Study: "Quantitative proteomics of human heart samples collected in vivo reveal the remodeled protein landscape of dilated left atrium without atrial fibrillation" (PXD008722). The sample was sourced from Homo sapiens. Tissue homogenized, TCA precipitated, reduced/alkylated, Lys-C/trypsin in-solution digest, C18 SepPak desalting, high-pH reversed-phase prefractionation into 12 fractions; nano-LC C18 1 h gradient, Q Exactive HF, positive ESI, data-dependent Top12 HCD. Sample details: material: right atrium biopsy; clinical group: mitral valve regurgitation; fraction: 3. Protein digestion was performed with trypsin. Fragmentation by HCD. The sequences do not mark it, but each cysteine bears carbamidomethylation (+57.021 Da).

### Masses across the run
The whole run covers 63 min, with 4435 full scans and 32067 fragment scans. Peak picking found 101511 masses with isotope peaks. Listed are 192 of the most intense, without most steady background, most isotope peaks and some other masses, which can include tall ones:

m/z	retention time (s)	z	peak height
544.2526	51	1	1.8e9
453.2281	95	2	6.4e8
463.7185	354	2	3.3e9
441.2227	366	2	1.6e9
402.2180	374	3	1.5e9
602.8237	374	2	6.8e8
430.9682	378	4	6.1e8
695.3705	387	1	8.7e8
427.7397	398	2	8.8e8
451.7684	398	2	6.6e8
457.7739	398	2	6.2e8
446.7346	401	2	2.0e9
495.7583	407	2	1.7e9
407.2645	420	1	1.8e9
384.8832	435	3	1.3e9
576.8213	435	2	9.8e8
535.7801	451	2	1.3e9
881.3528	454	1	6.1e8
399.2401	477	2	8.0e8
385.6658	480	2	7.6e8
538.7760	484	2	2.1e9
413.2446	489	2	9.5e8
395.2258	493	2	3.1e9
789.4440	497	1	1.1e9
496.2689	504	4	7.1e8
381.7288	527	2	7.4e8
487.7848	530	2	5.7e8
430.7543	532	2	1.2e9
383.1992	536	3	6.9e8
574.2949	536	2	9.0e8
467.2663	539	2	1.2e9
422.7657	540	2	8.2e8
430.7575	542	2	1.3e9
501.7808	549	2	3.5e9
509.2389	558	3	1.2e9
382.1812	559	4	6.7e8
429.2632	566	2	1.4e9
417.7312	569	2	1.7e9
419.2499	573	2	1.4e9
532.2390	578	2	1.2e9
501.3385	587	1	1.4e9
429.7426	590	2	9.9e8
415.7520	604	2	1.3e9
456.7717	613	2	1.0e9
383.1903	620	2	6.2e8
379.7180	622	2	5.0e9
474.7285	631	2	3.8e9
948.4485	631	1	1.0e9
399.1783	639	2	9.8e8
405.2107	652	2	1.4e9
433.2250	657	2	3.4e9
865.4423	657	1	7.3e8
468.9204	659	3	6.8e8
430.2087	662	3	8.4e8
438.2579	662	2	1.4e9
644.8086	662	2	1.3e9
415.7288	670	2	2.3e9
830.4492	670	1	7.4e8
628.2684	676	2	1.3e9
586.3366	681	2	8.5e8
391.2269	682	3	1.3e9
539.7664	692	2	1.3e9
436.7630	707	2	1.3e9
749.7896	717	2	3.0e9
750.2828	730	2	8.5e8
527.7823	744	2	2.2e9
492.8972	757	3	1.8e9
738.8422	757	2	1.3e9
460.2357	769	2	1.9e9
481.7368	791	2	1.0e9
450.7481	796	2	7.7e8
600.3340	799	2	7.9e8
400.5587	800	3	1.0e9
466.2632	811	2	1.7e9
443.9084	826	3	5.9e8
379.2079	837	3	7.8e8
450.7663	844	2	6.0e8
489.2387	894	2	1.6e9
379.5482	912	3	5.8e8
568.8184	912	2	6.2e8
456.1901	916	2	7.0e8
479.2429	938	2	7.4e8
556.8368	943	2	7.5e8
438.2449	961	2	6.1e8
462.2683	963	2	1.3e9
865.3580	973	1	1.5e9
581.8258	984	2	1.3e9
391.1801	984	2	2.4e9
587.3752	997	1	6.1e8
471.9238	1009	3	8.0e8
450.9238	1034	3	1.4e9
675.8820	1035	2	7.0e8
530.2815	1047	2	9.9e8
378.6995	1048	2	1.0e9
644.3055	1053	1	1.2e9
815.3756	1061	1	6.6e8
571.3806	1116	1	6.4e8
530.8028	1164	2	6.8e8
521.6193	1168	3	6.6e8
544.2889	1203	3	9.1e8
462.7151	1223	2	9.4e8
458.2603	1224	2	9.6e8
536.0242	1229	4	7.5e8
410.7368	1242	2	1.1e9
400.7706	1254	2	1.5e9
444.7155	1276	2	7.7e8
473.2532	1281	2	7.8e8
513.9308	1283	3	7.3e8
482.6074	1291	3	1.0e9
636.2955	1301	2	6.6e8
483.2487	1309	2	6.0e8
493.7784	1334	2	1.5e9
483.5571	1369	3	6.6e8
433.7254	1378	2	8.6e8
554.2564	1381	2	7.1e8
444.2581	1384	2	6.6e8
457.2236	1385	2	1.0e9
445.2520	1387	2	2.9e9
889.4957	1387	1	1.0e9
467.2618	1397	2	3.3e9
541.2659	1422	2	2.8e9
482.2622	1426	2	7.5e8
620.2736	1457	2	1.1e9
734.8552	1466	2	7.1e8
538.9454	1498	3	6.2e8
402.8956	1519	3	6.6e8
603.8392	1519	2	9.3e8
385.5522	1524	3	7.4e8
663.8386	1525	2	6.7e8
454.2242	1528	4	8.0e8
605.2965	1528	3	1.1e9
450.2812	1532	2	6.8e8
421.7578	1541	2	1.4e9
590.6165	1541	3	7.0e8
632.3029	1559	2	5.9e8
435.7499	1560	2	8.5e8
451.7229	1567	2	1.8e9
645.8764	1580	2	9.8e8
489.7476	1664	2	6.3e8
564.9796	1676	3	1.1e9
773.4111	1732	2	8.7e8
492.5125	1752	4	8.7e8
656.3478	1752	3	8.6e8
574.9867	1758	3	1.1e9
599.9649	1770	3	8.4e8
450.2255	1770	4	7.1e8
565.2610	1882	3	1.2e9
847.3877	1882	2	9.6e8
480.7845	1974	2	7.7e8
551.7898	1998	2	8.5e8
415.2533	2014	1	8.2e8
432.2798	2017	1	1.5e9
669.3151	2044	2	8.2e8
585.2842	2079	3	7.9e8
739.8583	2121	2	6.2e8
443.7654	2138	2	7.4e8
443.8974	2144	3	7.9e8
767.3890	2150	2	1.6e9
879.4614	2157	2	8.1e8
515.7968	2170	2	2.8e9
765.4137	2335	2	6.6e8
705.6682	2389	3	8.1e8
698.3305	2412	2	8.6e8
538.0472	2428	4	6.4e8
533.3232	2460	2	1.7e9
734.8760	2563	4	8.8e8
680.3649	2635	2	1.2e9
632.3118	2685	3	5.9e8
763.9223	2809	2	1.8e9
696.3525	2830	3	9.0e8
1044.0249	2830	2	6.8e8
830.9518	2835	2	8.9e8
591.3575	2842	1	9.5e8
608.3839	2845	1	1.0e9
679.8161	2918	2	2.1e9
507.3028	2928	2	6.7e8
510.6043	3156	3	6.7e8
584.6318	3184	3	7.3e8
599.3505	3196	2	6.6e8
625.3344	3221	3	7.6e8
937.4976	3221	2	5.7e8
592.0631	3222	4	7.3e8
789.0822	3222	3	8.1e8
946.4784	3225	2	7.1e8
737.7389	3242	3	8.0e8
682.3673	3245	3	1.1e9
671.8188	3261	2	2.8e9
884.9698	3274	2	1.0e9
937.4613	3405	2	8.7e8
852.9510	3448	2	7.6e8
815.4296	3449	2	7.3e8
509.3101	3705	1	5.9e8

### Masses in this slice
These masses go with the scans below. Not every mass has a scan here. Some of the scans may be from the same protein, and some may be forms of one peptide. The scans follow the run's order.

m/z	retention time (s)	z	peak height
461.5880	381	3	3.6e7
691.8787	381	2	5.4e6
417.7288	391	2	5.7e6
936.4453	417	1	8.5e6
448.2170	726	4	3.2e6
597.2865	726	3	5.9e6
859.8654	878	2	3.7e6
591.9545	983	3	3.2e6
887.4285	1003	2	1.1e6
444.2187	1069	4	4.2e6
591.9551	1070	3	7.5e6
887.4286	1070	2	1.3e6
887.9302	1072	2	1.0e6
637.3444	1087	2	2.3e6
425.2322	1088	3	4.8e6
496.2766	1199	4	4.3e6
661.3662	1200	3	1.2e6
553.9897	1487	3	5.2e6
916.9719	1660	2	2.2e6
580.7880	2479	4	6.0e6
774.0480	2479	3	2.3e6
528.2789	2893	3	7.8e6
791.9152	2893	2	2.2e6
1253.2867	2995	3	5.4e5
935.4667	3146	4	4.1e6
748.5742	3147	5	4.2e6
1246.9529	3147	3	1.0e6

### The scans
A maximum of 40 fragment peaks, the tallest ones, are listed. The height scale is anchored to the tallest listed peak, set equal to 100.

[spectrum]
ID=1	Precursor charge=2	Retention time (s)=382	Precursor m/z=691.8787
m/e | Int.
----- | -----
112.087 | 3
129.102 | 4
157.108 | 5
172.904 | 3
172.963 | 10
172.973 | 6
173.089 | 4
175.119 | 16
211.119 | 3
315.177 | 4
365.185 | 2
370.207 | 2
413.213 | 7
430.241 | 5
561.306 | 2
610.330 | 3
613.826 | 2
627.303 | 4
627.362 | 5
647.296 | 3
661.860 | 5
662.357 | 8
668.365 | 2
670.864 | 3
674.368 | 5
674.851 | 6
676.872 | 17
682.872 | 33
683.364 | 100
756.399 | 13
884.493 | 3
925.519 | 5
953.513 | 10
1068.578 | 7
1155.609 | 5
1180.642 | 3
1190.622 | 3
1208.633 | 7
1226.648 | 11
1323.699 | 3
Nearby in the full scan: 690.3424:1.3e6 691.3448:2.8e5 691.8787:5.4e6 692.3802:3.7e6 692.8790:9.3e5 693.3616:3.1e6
Peak annotations:
175.119	y1 +R
430.241	y4 +PAS
756.399	y8
884.493	y9 +K
1068.578	y11 +PS
1155.609	y12 +S
1226.648	y13 +A
613.826	y13(2+)
315.177	b3 +RAS
627.362	b6 +PSK
953.513	b10
561.306	b12(2+) +PA
1208.633	b13 +S
157.108	y1-18
413.213	y4-17
211.119	b2-17
610.330	b6-17
1190.622	b13-18
925.519	a10
1180.642	a13
682.872	prec-18(2+)
683.364	prec-17(2+)
112.087	imm R-17
Possible sequences:
  RASPSKPASAPASR - 99%
Source protein: Microtubule-associated protein 4 (MAP4, P27816)

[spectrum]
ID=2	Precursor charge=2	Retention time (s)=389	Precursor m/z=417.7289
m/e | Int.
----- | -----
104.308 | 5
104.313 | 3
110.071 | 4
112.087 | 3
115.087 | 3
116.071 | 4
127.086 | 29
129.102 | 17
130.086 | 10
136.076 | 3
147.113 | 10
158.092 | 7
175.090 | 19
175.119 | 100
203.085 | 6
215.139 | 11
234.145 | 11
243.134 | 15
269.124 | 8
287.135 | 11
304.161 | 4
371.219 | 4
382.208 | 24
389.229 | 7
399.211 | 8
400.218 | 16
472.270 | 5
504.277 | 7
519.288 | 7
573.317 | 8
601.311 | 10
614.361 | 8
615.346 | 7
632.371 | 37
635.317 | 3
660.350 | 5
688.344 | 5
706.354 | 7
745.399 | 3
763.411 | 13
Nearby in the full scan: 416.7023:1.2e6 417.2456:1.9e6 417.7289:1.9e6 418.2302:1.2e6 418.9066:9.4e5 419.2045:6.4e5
Peak annotations:
147.113	y1 +K
234.145	y2 +S
519.288	y4 +RE
632.371	y5 +L
763.411	y6 +M
382.208	y6(2+)
203.085	b2 +AM
472.270	b4 +LR
601.311	b5 +E
688.344	b6 +S
129.102	y1-18
130.086	y1-17
614.361	y5-18
615.346	y5-17
745.399	y6-18
175.090	a2
573.317	a5
660.350	a6
112.087	imm R-17
Possible sequences:
  AMLRESK - 99%
Source protein: LYR motif-containing protein 4 (LYRM4, Q9HD34)

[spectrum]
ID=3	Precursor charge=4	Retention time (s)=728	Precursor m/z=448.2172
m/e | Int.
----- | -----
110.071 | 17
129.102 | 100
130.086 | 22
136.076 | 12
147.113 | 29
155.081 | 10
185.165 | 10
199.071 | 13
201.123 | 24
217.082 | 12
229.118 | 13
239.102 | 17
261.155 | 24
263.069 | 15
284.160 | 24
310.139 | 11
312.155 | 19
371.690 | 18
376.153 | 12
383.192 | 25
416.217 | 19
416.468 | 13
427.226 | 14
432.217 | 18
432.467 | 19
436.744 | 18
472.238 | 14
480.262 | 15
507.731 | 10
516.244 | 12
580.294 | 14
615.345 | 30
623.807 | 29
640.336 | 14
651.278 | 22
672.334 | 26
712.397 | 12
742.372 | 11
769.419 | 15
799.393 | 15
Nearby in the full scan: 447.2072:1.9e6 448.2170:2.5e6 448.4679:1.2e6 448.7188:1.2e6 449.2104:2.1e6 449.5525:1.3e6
Peak annotations:
147.113	y1 +K
261.155	y2 +N
615.345	y5 +PKE
712.397	y6 +P
769.419	y7 +G
516.244	y9(2+) +DM(ox)
580.294	y10(2+) +K
623.807	y11(2+) +S
672.334	y12(2+) +P
472.238	y13(3+) +A
263.069	b2 +M(ox)D
376.153	b3 +L
129.102	y1-18
130.086	y1-17
507.731	y9-17(2+)
640.336	y12-64(2+)
199.071	b2-64
312.155	b3-64
383.192	b4-64
432.217	prec-64(4+)
432.467	prec-64(4+)+i
Possible sequences:
  M(ox)DLAPSKDM(ox)GPPKENK - 99%
Source protein: Microtubule-associated protein 4 (MAP4, P27816)

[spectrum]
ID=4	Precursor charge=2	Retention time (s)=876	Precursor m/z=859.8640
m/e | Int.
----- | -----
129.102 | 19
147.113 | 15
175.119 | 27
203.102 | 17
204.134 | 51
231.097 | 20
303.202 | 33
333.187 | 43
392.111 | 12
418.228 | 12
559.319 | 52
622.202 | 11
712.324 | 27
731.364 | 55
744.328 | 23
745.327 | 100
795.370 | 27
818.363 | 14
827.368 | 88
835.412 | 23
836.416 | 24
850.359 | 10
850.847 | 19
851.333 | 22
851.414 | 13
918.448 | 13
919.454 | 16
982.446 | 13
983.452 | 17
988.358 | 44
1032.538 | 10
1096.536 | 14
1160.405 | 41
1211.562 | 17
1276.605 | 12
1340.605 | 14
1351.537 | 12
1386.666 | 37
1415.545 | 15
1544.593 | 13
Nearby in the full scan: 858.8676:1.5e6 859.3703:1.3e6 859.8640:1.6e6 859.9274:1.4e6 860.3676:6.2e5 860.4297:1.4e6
Peak annotations:
175.119	y1 +R
559.319	y5
731.364	y7 +GD
745.327	y14(2+)
988.358	b10
1160.405	b12 +GD
1544.593	b16
850.847	prec-18(2+)
Possible sequences:
  GGDGGERDEDGDALAER - 90%
Source protein: Uncharacterized protein FAM241A (FAM241A, Q8N8J7)

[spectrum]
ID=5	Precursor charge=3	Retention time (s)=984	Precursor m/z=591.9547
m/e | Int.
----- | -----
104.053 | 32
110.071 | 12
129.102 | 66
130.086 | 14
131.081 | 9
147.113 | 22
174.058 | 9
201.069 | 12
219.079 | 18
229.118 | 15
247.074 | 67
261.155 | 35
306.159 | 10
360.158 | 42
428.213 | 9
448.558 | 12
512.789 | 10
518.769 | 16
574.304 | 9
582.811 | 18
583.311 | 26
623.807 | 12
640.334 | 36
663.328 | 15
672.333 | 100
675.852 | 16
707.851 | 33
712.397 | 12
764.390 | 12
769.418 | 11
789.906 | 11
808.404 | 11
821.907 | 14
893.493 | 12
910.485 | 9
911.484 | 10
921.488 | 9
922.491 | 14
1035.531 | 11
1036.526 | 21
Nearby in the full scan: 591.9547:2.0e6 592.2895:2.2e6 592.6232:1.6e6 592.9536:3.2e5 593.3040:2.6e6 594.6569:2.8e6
Relative to scan 3, this peptide measures about 16.00 Da lighter. Shared peaks include scan 3's y1, y2, y6, y7, y11(2+) and y12(2+). Moved by the same mass: that scan's b2 to 247.074, b3 to 360.158.
Peak annotations:
147.113	y1 +K
261.155	y2 +N
131.081	y2(2+)
712.397	y6
769.418	y7 +G
623.807	y11(2+)
672.333	y12(2+) +P
707.851	y13(2+) +A
764.390	y14(2+) +L
821.907	y15(2+) +D
247.074	b2 +MD
360.158	b3 +L
129.102	y1-18
130.086	y1-17
640.334	y12-64(2+)
663.328	y12-18(2+)
675.852	y13-64(2+)
789.906	y15-64(2+)
219.079	a2
229.118	int(DL)
428.213	int(PSKD)
104.053	imm M
Possible sequences:
  MDLAPSKDM(ox)GPPKENK - 99%
Source protein: Microtubule-associated protein 4 (MAP4, P27816)

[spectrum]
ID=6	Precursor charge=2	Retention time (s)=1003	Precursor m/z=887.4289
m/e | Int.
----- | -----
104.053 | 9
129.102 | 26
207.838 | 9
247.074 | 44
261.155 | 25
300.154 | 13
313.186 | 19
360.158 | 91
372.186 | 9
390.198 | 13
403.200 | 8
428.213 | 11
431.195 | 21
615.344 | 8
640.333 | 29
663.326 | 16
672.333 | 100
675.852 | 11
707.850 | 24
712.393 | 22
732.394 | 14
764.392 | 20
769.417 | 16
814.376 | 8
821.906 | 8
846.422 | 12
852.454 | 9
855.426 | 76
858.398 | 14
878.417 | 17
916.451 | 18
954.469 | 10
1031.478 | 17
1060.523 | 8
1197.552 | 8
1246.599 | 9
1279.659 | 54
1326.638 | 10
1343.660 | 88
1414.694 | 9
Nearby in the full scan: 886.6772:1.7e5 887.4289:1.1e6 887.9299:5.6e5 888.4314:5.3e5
Same neutral mass as scan 5, in a different charge state and at about the same time. The peaks in common include scan 5's b3, y2, y6, y7, y12(2+), y13(2+), y14(2+) and y15(2+).
Peak annotations:
261.155	y2 +NK
390.198	y3 +E
615.344	y5 +PK
712.393	y6 +P
769.417	y7 +G
916.451	y8 +M(ox)
1031.478	y9 +D
1246.599	y11 +SK
1343.660	y12 +P
672.333	y12(2+)
1414.694	y13 +A
707.850	y13(2+)
764.392	y14(2+) +L
821.906	y15(2+) +D
247.074	b2 +MD
360.158	b3 +L
431.195	b4 +A
858.398	b8
814.376	b15(2+)
129.102	y1-18
372.186	y3-18
852.454	y8-64
1279.659	y12-64
1326.638	y12-17
640.333	y12-64(2+)
663.326	y12-18(2+)
675.852	y13-64(2+)
732.394	y14-64(2+)
403.200	a4
855.426	prec-64(2+)
878.417	prec-18(2+)
300.154	int(DLA)
313.186	int(PSK)
428.213	int(PSKD)
104.053	imm M
Possible sequences:
  MDLAPSKDM(ox)GPPKENK - 99%
Source protein: Microtubule-associated protein 4 (MAP4, P27816)

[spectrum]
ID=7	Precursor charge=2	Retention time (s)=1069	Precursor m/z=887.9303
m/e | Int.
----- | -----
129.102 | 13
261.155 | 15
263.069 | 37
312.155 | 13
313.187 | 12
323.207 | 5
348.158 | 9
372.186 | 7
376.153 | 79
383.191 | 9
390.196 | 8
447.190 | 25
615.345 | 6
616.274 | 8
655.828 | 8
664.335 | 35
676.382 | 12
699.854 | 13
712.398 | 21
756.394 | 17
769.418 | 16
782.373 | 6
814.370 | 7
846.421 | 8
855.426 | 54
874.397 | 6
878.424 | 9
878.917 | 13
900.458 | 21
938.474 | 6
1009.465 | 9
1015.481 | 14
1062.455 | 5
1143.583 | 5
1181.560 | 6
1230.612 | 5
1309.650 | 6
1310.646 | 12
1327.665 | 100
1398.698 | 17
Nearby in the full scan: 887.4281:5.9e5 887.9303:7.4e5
Peak annotations:
261.155	y2 +NK
390.196	y3 +E
615.345	y5 +PK
712.398	y6 +P
769.418	y7 +G
900.458	y8 +M
1015.481	y9 +D
1143.583	y10 +K
1230.612	y11 +S
1327.665	y12 +P
664.335	y12(2+)
1398.698	y13 +A
699.854	y13(2+)
756.394	y14(2+) +L
263.069	b2 +M(ox)D
376.153	b3 +L
447.190	b4 +A
874.397	b8
1062.455	b10 +MG
814.370	b15(2+)
129.102	y1-18
372.186	y3-18
1309.650	y12-18
1310.646	y12-17
655.828	y12-17(2+)
312.155	b3-64
383.191	b4-64
348.158	a3
855.426	prec-64(2+)
878.424	prec-18(2+)
878.917	prec-17(2+)
313.187	int(PSK)
323.207	int(PPK)
616.274	int(PSKDMG)
Possible sequences:
  M(ox)DLAPSKDMGPPKENK isolated at M+1 - 99%
Source protein: Microtubule-associated protein 4 (MAP4, P27816)

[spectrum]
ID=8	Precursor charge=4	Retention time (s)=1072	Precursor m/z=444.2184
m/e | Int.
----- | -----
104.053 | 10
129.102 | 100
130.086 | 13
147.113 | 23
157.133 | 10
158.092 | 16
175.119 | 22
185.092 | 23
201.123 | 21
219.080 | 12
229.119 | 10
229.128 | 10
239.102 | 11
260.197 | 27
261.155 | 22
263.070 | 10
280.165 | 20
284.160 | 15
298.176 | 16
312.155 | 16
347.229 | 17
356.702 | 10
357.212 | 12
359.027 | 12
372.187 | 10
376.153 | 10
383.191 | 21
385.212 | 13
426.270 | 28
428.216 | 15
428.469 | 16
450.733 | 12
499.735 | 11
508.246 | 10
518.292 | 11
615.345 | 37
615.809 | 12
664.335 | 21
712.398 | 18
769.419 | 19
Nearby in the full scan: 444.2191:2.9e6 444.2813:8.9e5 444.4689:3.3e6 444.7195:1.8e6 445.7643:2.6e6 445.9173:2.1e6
Same neutral mass as scan 6, at another charge. A modification may sit on another residue here, which would move the fragments between the two sites. The peaks in common include scan 6's y2, y5, y6 and y7.
Peak annotations:
147.113	y1 +K
261.155	y2 +N
518.292	y4 +KE
615.345	y5 +P
712.398	y6 +P
356.702	y6(2+)
769.419	y7 +G
385.212	y7(2+)
450.733	y8(2+) +M
508.246	y9(2+) +D
615.809	y11(2+) +SK
664.335	y12(2+) +P
263.070	b2 +M(ox)D
376.153	b3 +L
129.102	y1-18
130.086	y1-17
372.187	y3-18
499.735	y9-17(2+)
312.155	b3-64
383.191	b4-64
428.216	prec-64(4+)
104.053	imm M
428.469	prec-64(4+)+i
Possible sequences:
  M(ox)DLAPSKDMGPPKENK - 99%
Source protein: Microtubule-associated protein 4 (MAP4, P27816)

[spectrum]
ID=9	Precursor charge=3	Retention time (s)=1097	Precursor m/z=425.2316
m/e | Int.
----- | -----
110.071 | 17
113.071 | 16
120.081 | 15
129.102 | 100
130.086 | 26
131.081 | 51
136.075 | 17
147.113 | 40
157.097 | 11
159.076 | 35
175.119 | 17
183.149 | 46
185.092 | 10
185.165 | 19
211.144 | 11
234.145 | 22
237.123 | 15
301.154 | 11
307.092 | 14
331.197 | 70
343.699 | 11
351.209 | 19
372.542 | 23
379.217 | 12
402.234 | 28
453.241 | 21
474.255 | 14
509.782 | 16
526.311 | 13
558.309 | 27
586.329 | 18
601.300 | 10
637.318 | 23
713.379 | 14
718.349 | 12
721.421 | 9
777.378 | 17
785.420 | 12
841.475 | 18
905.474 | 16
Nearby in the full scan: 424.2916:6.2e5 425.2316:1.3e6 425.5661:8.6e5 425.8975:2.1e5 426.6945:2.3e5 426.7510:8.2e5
Peak annotations:
147.113	y1 +K
234.145	y2 +S
331.197	y3 +P
402.234	y4 +A
777.378	y7 +M(ox)DL
905.474	y8 +K
453.241	y8(2+)
509.782	y9(2+) +I
558.309	y10(2+) +P
372.542	y10(3+)
159.076	b2 +AS
129.102	y1-18
130.086	y1-17
157.097	y3-18(2+)
713.379	y7-64
841.475	y8-64
526.311	y10-64(2+)
131.081	a2
183.149	int(PI-28)
185.092	int(SP)
211.144	int(PI)
601.300	int(PIKM(ox)D)
Possible sequences:
  ASPIKM(ox)DLAPSK - 99%
Source protein: Microtubule-associated protein 4 (MAP4, P27816)

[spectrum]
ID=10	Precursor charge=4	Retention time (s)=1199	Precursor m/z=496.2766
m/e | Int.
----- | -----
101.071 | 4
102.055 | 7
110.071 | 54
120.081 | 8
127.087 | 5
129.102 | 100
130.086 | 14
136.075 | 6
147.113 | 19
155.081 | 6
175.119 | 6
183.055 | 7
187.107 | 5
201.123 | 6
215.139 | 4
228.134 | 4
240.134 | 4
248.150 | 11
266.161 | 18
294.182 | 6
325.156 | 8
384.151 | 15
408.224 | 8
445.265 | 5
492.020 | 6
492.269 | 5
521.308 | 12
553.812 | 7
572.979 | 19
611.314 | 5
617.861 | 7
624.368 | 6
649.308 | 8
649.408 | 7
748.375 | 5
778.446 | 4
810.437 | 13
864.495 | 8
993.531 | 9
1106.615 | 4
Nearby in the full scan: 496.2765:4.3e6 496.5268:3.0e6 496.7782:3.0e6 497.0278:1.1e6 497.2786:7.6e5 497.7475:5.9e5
Peak annotations:
147.113	y1 +K
294.182	y2 +F
408.224	y3 +N
521.308	y4 +L
649.408	y5 +K
864.495	y7 +SQ
993.531	y8 +E
1106.615	y9 +I
553.812	y9(2+)
617.861	y10(2+) +K
445.265	y11(3+) +V
810.437	y15(2+)
572.979	y16(3+) +P
266.161	b2 +HK
649.308	b7
325.156	b7(2+)
748.375	b8 +V
129.102	y1-18
130.086	y1-17
248.150	b2-18
492.020	prec-17(4+)
127.087	int(PG-28)
155.081	int(PG)
228.134	int(LN)
384.151	int(PGGGD)
101.071	imm Q
102.055	imm E
110.071	imm H
120.081	imm F
492.269	prec-17(4+)+i
Possible sequences:
  HKPGGGDVKIESQKLNFK - 99%
Source protein: Microtubule-associated protein 4 (MAP4, P27816)

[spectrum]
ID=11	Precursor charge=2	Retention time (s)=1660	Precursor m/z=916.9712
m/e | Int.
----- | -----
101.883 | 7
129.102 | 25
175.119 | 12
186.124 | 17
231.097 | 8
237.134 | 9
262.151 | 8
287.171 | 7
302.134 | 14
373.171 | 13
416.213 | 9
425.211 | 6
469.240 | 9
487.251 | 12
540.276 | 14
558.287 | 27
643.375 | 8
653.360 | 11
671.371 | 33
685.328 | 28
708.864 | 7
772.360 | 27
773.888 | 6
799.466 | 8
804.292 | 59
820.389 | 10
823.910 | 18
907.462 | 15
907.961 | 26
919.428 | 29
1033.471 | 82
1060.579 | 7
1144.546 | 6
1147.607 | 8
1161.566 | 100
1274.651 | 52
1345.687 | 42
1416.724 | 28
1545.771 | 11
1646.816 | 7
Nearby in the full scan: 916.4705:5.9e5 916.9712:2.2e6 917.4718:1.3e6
Peak annotations:
175.119	y1 +R
262.151	y2 +S
425.211	y3 +Y
685.328	y5 +PY
772.360	y6 +S
919.428	y7 +F
1033.471	y8 +N
1161.566	y9 +K
1274.651	y10 +I
1345.687	y11 +A
1416.724	y12 +A
708.864	y12(2+)
1545.771	y13 +E
1646.816	y14 +T
823.910	y14(2+)
186.124	b2 +GK
287.171	b3 +T
416.213	b4 +E
487.251	b5 +A
558.287	b6 +A
671.371	b7 +I
799.466	b8 +K
1060.579	b10 +NF
1147.607	b11 +S
1144.546	y9-17
469.240	b5-18
540.276	b6-18
653.360	b7-18
643.375	a7
907.462	prec-18(2+)
907.961	prec-17(2+)
231.097	int(TE)
302.134	int(TEA)
373.171	int(TEAA)
Possible sequences:
  GKTEAAIKNFSPYYSR isolated at M+1 - 99%
Source protein: Protein Niban 1 (NIBAN1, Q9BZQ8)

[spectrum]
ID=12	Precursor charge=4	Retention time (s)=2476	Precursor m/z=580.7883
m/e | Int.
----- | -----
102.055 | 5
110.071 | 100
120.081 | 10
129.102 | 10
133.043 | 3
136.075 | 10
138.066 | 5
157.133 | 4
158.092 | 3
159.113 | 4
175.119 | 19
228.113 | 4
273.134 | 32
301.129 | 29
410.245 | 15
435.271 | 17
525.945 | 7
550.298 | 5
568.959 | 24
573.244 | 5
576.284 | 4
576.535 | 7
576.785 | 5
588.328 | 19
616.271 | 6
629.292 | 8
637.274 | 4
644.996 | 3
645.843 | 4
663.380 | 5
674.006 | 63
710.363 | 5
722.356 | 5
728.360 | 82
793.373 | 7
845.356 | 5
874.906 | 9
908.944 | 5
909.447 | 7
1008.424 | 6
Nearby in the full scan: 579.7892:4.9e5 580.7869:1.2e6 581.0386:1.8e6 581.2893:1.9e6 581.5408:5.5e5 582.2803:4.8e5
Peak annotations:
175.119	y1 +R
435.271	y3 +FI
550.298	y4 +D
663.380	y5 +L
410.245	y6(2+) +R
588.328	y9(2+) +QID
645.843	y10(2+) +D
710.363	y11(2+) +E
525.945	y12(3+) +R
568.959	y13(3+) +E
644.996	y15(3+) +VE
674.006	y16(3+) +S
728.360	y17(3+) +Y
301.129	b2 +HY
616.271	b5 +SVE
573.244	b9(2+)
637.274	b10(2+) +Q
629.292	b15(3+)
158.092	y1-17
908.944	y14-17(2+)
273.134	a2
576.284	prec-18(4+)
576.535	prec-17(4+)
102.055	imm E
110.071	imm H
120.081	imm F
136.075	imm Y
576.785	prec-17(4+)+i
909.447	y14-17(2+)+i
Possible sequences:
  HYSVEEREDQIDRLDFIR - 99%
Source protein: Mitofusin-1 (MFN1, Q8IWA4)

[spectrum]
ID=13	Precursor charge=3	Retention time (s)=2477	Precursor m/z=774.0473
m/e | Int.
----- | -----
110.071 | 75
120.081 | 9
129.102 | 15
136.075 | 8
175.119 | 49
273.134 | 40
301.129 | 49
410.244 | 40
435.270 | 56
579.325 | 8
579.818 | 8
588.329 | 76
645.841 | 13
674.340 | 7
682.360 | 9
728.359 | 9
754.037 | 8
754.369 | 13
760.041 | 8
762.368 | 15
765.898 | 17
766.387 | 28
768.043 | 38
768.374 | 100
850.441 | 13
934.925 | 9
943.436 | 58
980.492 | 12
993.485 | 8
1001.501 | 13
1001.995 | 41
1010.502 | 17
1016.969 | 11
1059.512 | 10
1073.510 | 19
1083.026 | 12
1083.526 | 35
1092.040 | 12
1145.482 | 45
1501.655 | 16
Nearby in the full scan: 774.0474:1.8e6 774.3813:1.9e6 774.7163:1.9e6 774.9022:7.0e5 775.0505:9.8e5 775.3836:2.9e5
Same neutral mass as scan 12, in a different charge state and at about the same time. Recurring here: that scan's b2, y1, y3, y6(2+), y9(2+), y10(2+) and y17(3+).
Peak annotations:
175.119	y1 +R
435.270	y3 +FI
410.244	y6(2+) +RLD
588.329	y9(2+) +QID
645.841	y10(2+) +D
1010.502	y16(2+)
1092.040	y17(2+) +Y
728.359	y17(3+)
301.129	b2 +HY
1145.482	b9
1501.655	b12 +QID
943.436	b15(2+) +RLD
1016.969	b16(2+) +F
1073.510	b17(2+) +I
579.325	y9-18(2+)
579.818	y9-17(2+)
1001.501	y16-18(2+)
1001.995	y16-17(2+)
1083.026	y17-18(2+)
1083.526	y17-17(2+)
934.925	b15-17(2+)
273.134	a2
768.043	prec-18(3+)
768.374	prec-17(3+)
110.071	imm H
120.081	imm F
136.075	imm Y
Possible sequences:
  HYSVEEREDQIDRLDFIR - 90%
Source protein: Mitofusin-1 (MFN1, Q8IWA4)

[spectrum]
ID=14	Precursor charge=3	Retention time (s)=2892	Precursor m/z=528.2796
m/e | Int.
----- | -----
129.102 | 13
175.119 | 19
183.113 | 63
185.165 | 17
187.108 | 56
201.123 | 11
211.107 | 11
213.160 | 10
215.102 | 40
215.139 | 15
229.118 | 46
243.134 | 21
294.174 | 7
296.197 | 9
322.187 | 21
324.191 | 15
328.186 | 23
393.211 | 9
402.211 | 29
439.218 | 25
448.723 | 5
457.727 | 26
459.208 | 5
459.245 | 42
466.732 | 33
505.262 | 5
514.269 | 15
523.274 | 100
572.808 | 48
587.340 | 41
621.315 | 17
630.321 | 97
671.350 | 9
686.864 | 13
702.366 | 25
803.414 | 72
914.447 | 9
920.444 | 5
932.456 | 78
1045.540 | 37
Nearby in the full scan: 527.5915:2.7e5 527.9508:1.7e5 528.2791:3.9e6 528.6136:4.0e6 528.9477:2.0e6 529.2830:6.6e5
Peak annotations:
175.119	y1 +R
322.187	y2 +F
459.245	y3 +H
587.340	y4 +K
294.174	y4(2+)
702.366	y5 +D
803.414	y6 +T
402.211	y6(2+)
932.456	y7 +E
466.732	y7(2+)
1045.540	y8 +L
523.274	y8(2+)
572.808	y9(2+) +V
630.321	y10(2+) +D
686.864	y11(2+) +I
211.107	b2 +(pyro)-QV
324.191	b3 +I
439.218	b4 +D
914.447	y7-18
457.727	y7-18(2+)
514.269	y8-18(2+)
621.315	y10-18(2+)
183.113	a2
296.197	a3
185.165	int(VI-28)
187.108	int(DV-28)
201.123	int(ID-28)
213.160	int(VI)
215.102	int(DV)
215.139	int(LE-28)
229.118	int(ID)
243.134	int(LE)
328.186	int(VID)
459.208	int(LETD)
Possible sequences:
  (pyro)-QVIDVLETDKHFR - 99%
Source protein: Nucleobindin-2 (NUCB2, P80303)

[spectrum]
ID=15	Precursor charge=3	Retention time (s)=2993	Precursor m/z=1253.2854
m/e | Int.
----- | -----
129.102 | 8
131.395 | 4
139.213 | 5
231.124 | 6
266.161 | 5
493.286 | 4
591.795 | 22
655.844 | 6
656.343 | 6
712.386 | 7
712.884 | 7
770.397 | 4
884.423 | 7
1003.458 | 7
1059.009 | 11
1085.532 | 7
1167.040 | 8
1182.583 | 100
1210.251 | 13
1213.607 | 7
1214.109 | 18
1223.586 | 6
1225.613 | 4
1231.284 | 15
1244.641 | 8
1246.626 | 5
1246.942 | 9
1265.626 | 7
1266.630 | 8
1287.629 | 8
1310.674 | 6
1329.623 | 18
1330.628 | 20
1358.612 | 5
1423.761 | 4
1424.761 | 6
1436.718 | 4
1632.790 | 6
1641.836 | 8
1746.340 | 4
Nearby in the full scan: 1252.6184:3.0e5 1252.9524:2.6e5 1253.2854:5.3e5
Peak annotations:
1085.532	y11
1182.583	y12 +P
591.795	y12(2+)
1310.674	y13 +K
655.844	y13(2+)
1423.761	y14 +L
712.386	y14(2+)
1213.607	y24(2+)
266.161	b2 +KH
493.286	b4 +NL
884.423	b7 +FED
1329.623	b11
1265.626	b11-64
1746.340	b33-18(2+)
656.343	y13(2+)+i
712.884	y14(2+)+i
1214.109	y24(2+)+i
1266.630	b11-64+i
1330.628	b11+i
1424.761	y14+i
Possible sequences:
  KHNLFEDNM(ox)ALPSESVSSLTDLKPPTGSNQASPAR isolated at M+3 - 60%
  none of these - 40%
Source protein: Protein Niban 1 (NIBAN1, Q9BZQ8), if the peptide is right

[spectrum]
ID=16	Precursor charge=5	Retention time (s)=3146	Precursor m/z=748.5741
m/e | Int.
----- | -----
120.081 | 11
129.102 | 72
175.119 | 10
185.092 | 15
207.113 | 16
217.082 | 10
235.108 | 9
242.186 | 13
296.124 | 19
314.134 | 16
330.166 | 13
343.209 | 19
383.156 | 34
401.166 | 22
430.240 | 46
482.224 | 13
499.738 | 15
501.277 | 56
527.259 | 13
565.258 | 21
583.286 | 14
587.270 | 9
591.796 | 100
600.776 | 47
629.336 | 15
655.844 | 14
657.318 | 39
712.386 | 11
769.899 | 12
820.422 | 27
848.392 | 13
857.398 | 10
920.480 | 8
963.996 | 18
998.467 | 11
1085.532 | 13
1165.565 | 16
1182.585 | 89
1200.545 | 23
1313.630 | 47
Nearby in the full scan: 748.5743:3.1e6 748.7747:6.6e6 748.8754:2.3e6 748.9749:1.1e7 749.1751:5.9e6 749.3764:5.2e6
Peak annotations:
175.119	y1 +R
343.209	y3 +PA
430.240	y4 +S
501.277	y5 +A
629.336	y6 +Q
1085.532	y11
1182.585	y12 +P
591.796	y12(2+)
655.844	y13(2+) +K
712.386	y14(2+) +L
769.899	y15(2+) +D
820.422	y16(2+) +T
920.480	y18(2+) +SL
963.996	y19(2+) +S
998.467	b8
499.738	b8(2+)
565.258	b9(2+) +M
1200.545	b10 +A
600.776	b10(2+)
1313.630	b11 +L
657.318	b11(2+)
857.398	b15(2+)
207.113	y4-17(2+)
1165.565	y12-17
583.286	y12-17(2+)
848.392	b15-18(2+)
185.092	int(PS)
217.082	int(SE)
242.186	int(LK)
296.124	int(PSE-18)
314.134	int(PSE)
330.166	int(LTD)
401.166	int(PSES)
587.270	int(PSESVS)
120.081	imm F
Possible sequences:
  KHNLFEDNMALPSESVSSLTDLKPPTGSNQASPAR - 99%
Source protein: Protein Niban 1 (NIBAN1, Q9BZQ8)

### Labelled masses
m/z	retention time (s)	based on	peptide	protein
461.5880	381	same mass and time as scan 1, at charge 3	RASPSKPASAPASR	MAP4
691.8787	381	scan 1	RASPSKPASAPASR	MAP4
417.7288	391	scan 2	AMLRESK	LYRM4
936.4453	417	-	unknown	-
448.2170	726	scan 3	M(ox)DLAPSKDM(ox)GPPKENK	MAP4
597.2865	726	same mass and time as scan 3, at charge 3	M(ox)DLAPSKDM(ox)GPPKENK	MAP4
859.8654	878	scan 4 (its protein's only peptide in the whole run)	GGDGGERDEDGDALAER	FAM241A (rests on one peptide)
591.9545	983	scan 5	MDLAPSKDM(ox)GPPKENK	MAP4
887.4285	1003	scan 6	MDLAPSKDM(ox)GPPKENK	MAP4
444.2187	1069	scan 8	M(ox)DLAPSKDMGPPKENK	MAP4
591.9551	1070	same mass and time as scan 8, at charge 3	M(ox)DLAPSKDMGPPKENK	MAP4
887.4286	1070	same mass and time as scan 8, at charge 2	M(ox)DLAPSKDMGPPKENK	MAP4
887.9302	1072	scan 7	M(ox)DLAPSKDMGPPKENK isolated at M+1	MAP4
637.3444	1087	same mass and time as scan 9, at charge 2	ASPIKM(ox)DLAPSK	MAP4
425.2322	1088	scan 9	ASPIKM(ox)DLAPSK	MAP4
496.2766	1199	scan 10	HKPGGGDVKIESQKLNFK	MAP4
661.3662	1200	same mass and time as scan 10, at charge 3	HKPGGGDVKIESQKLNFK	MAP4
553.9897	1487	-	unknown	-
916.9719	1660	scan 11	GKTEAAIKNFSPYYSR isolated at M+1	NIBAN1
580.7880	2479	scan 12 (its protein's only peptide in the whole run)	HYSVEEREDQIDRLDFIR	MFN1 (rests on one peptide)
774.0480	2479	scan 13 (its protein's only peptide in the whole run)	HYSVEEREDQIDRLDFIR	MFN1 (rests on one peptide)
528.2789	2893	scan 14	(pyro)-QVIDVLETDKHFR	NUCB2
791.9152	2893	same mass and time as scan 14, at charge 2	(pyro)-QVIDVLETDKHFR	NUCB2
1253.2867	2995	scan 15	KHNLFEDNM(ox)ALPSESVSSLTDLKPPTGSNQASPAR isolated at M+3 (uncertain)	NIBAN1, if the peptide is right
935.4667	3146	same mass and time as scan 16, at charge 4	KHNLFEDNMALPSESVSSLTDLKPPTGSNQASPAR	NIBAN1
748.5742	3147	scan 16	KHNLFEDNMALPSESVSSLTDLKPPTGSNQASPAR	NIBAN1
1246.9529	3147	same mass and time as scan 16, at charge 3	KHNLFEDNMALPSESVSSLTDLKPPTGSNQASPAR	NIBAN1

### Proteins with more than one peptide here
- Scans 1, 3, 5, 6, 7, 8, 9 and 10: 4 peptides of Microtubule-associated protein 4 (MAP4, P27816). These scans cover residues 357-377, 785-798 and 1047-1064 of its 1152 residues.
- Scans 11 and 16: 2 peptides of Protein Niban 1 (NIBAN1, Q9BZQ8). These scans cover residues 19-34 and 565-599 of its 928 residues. Scan 15 may belong here too.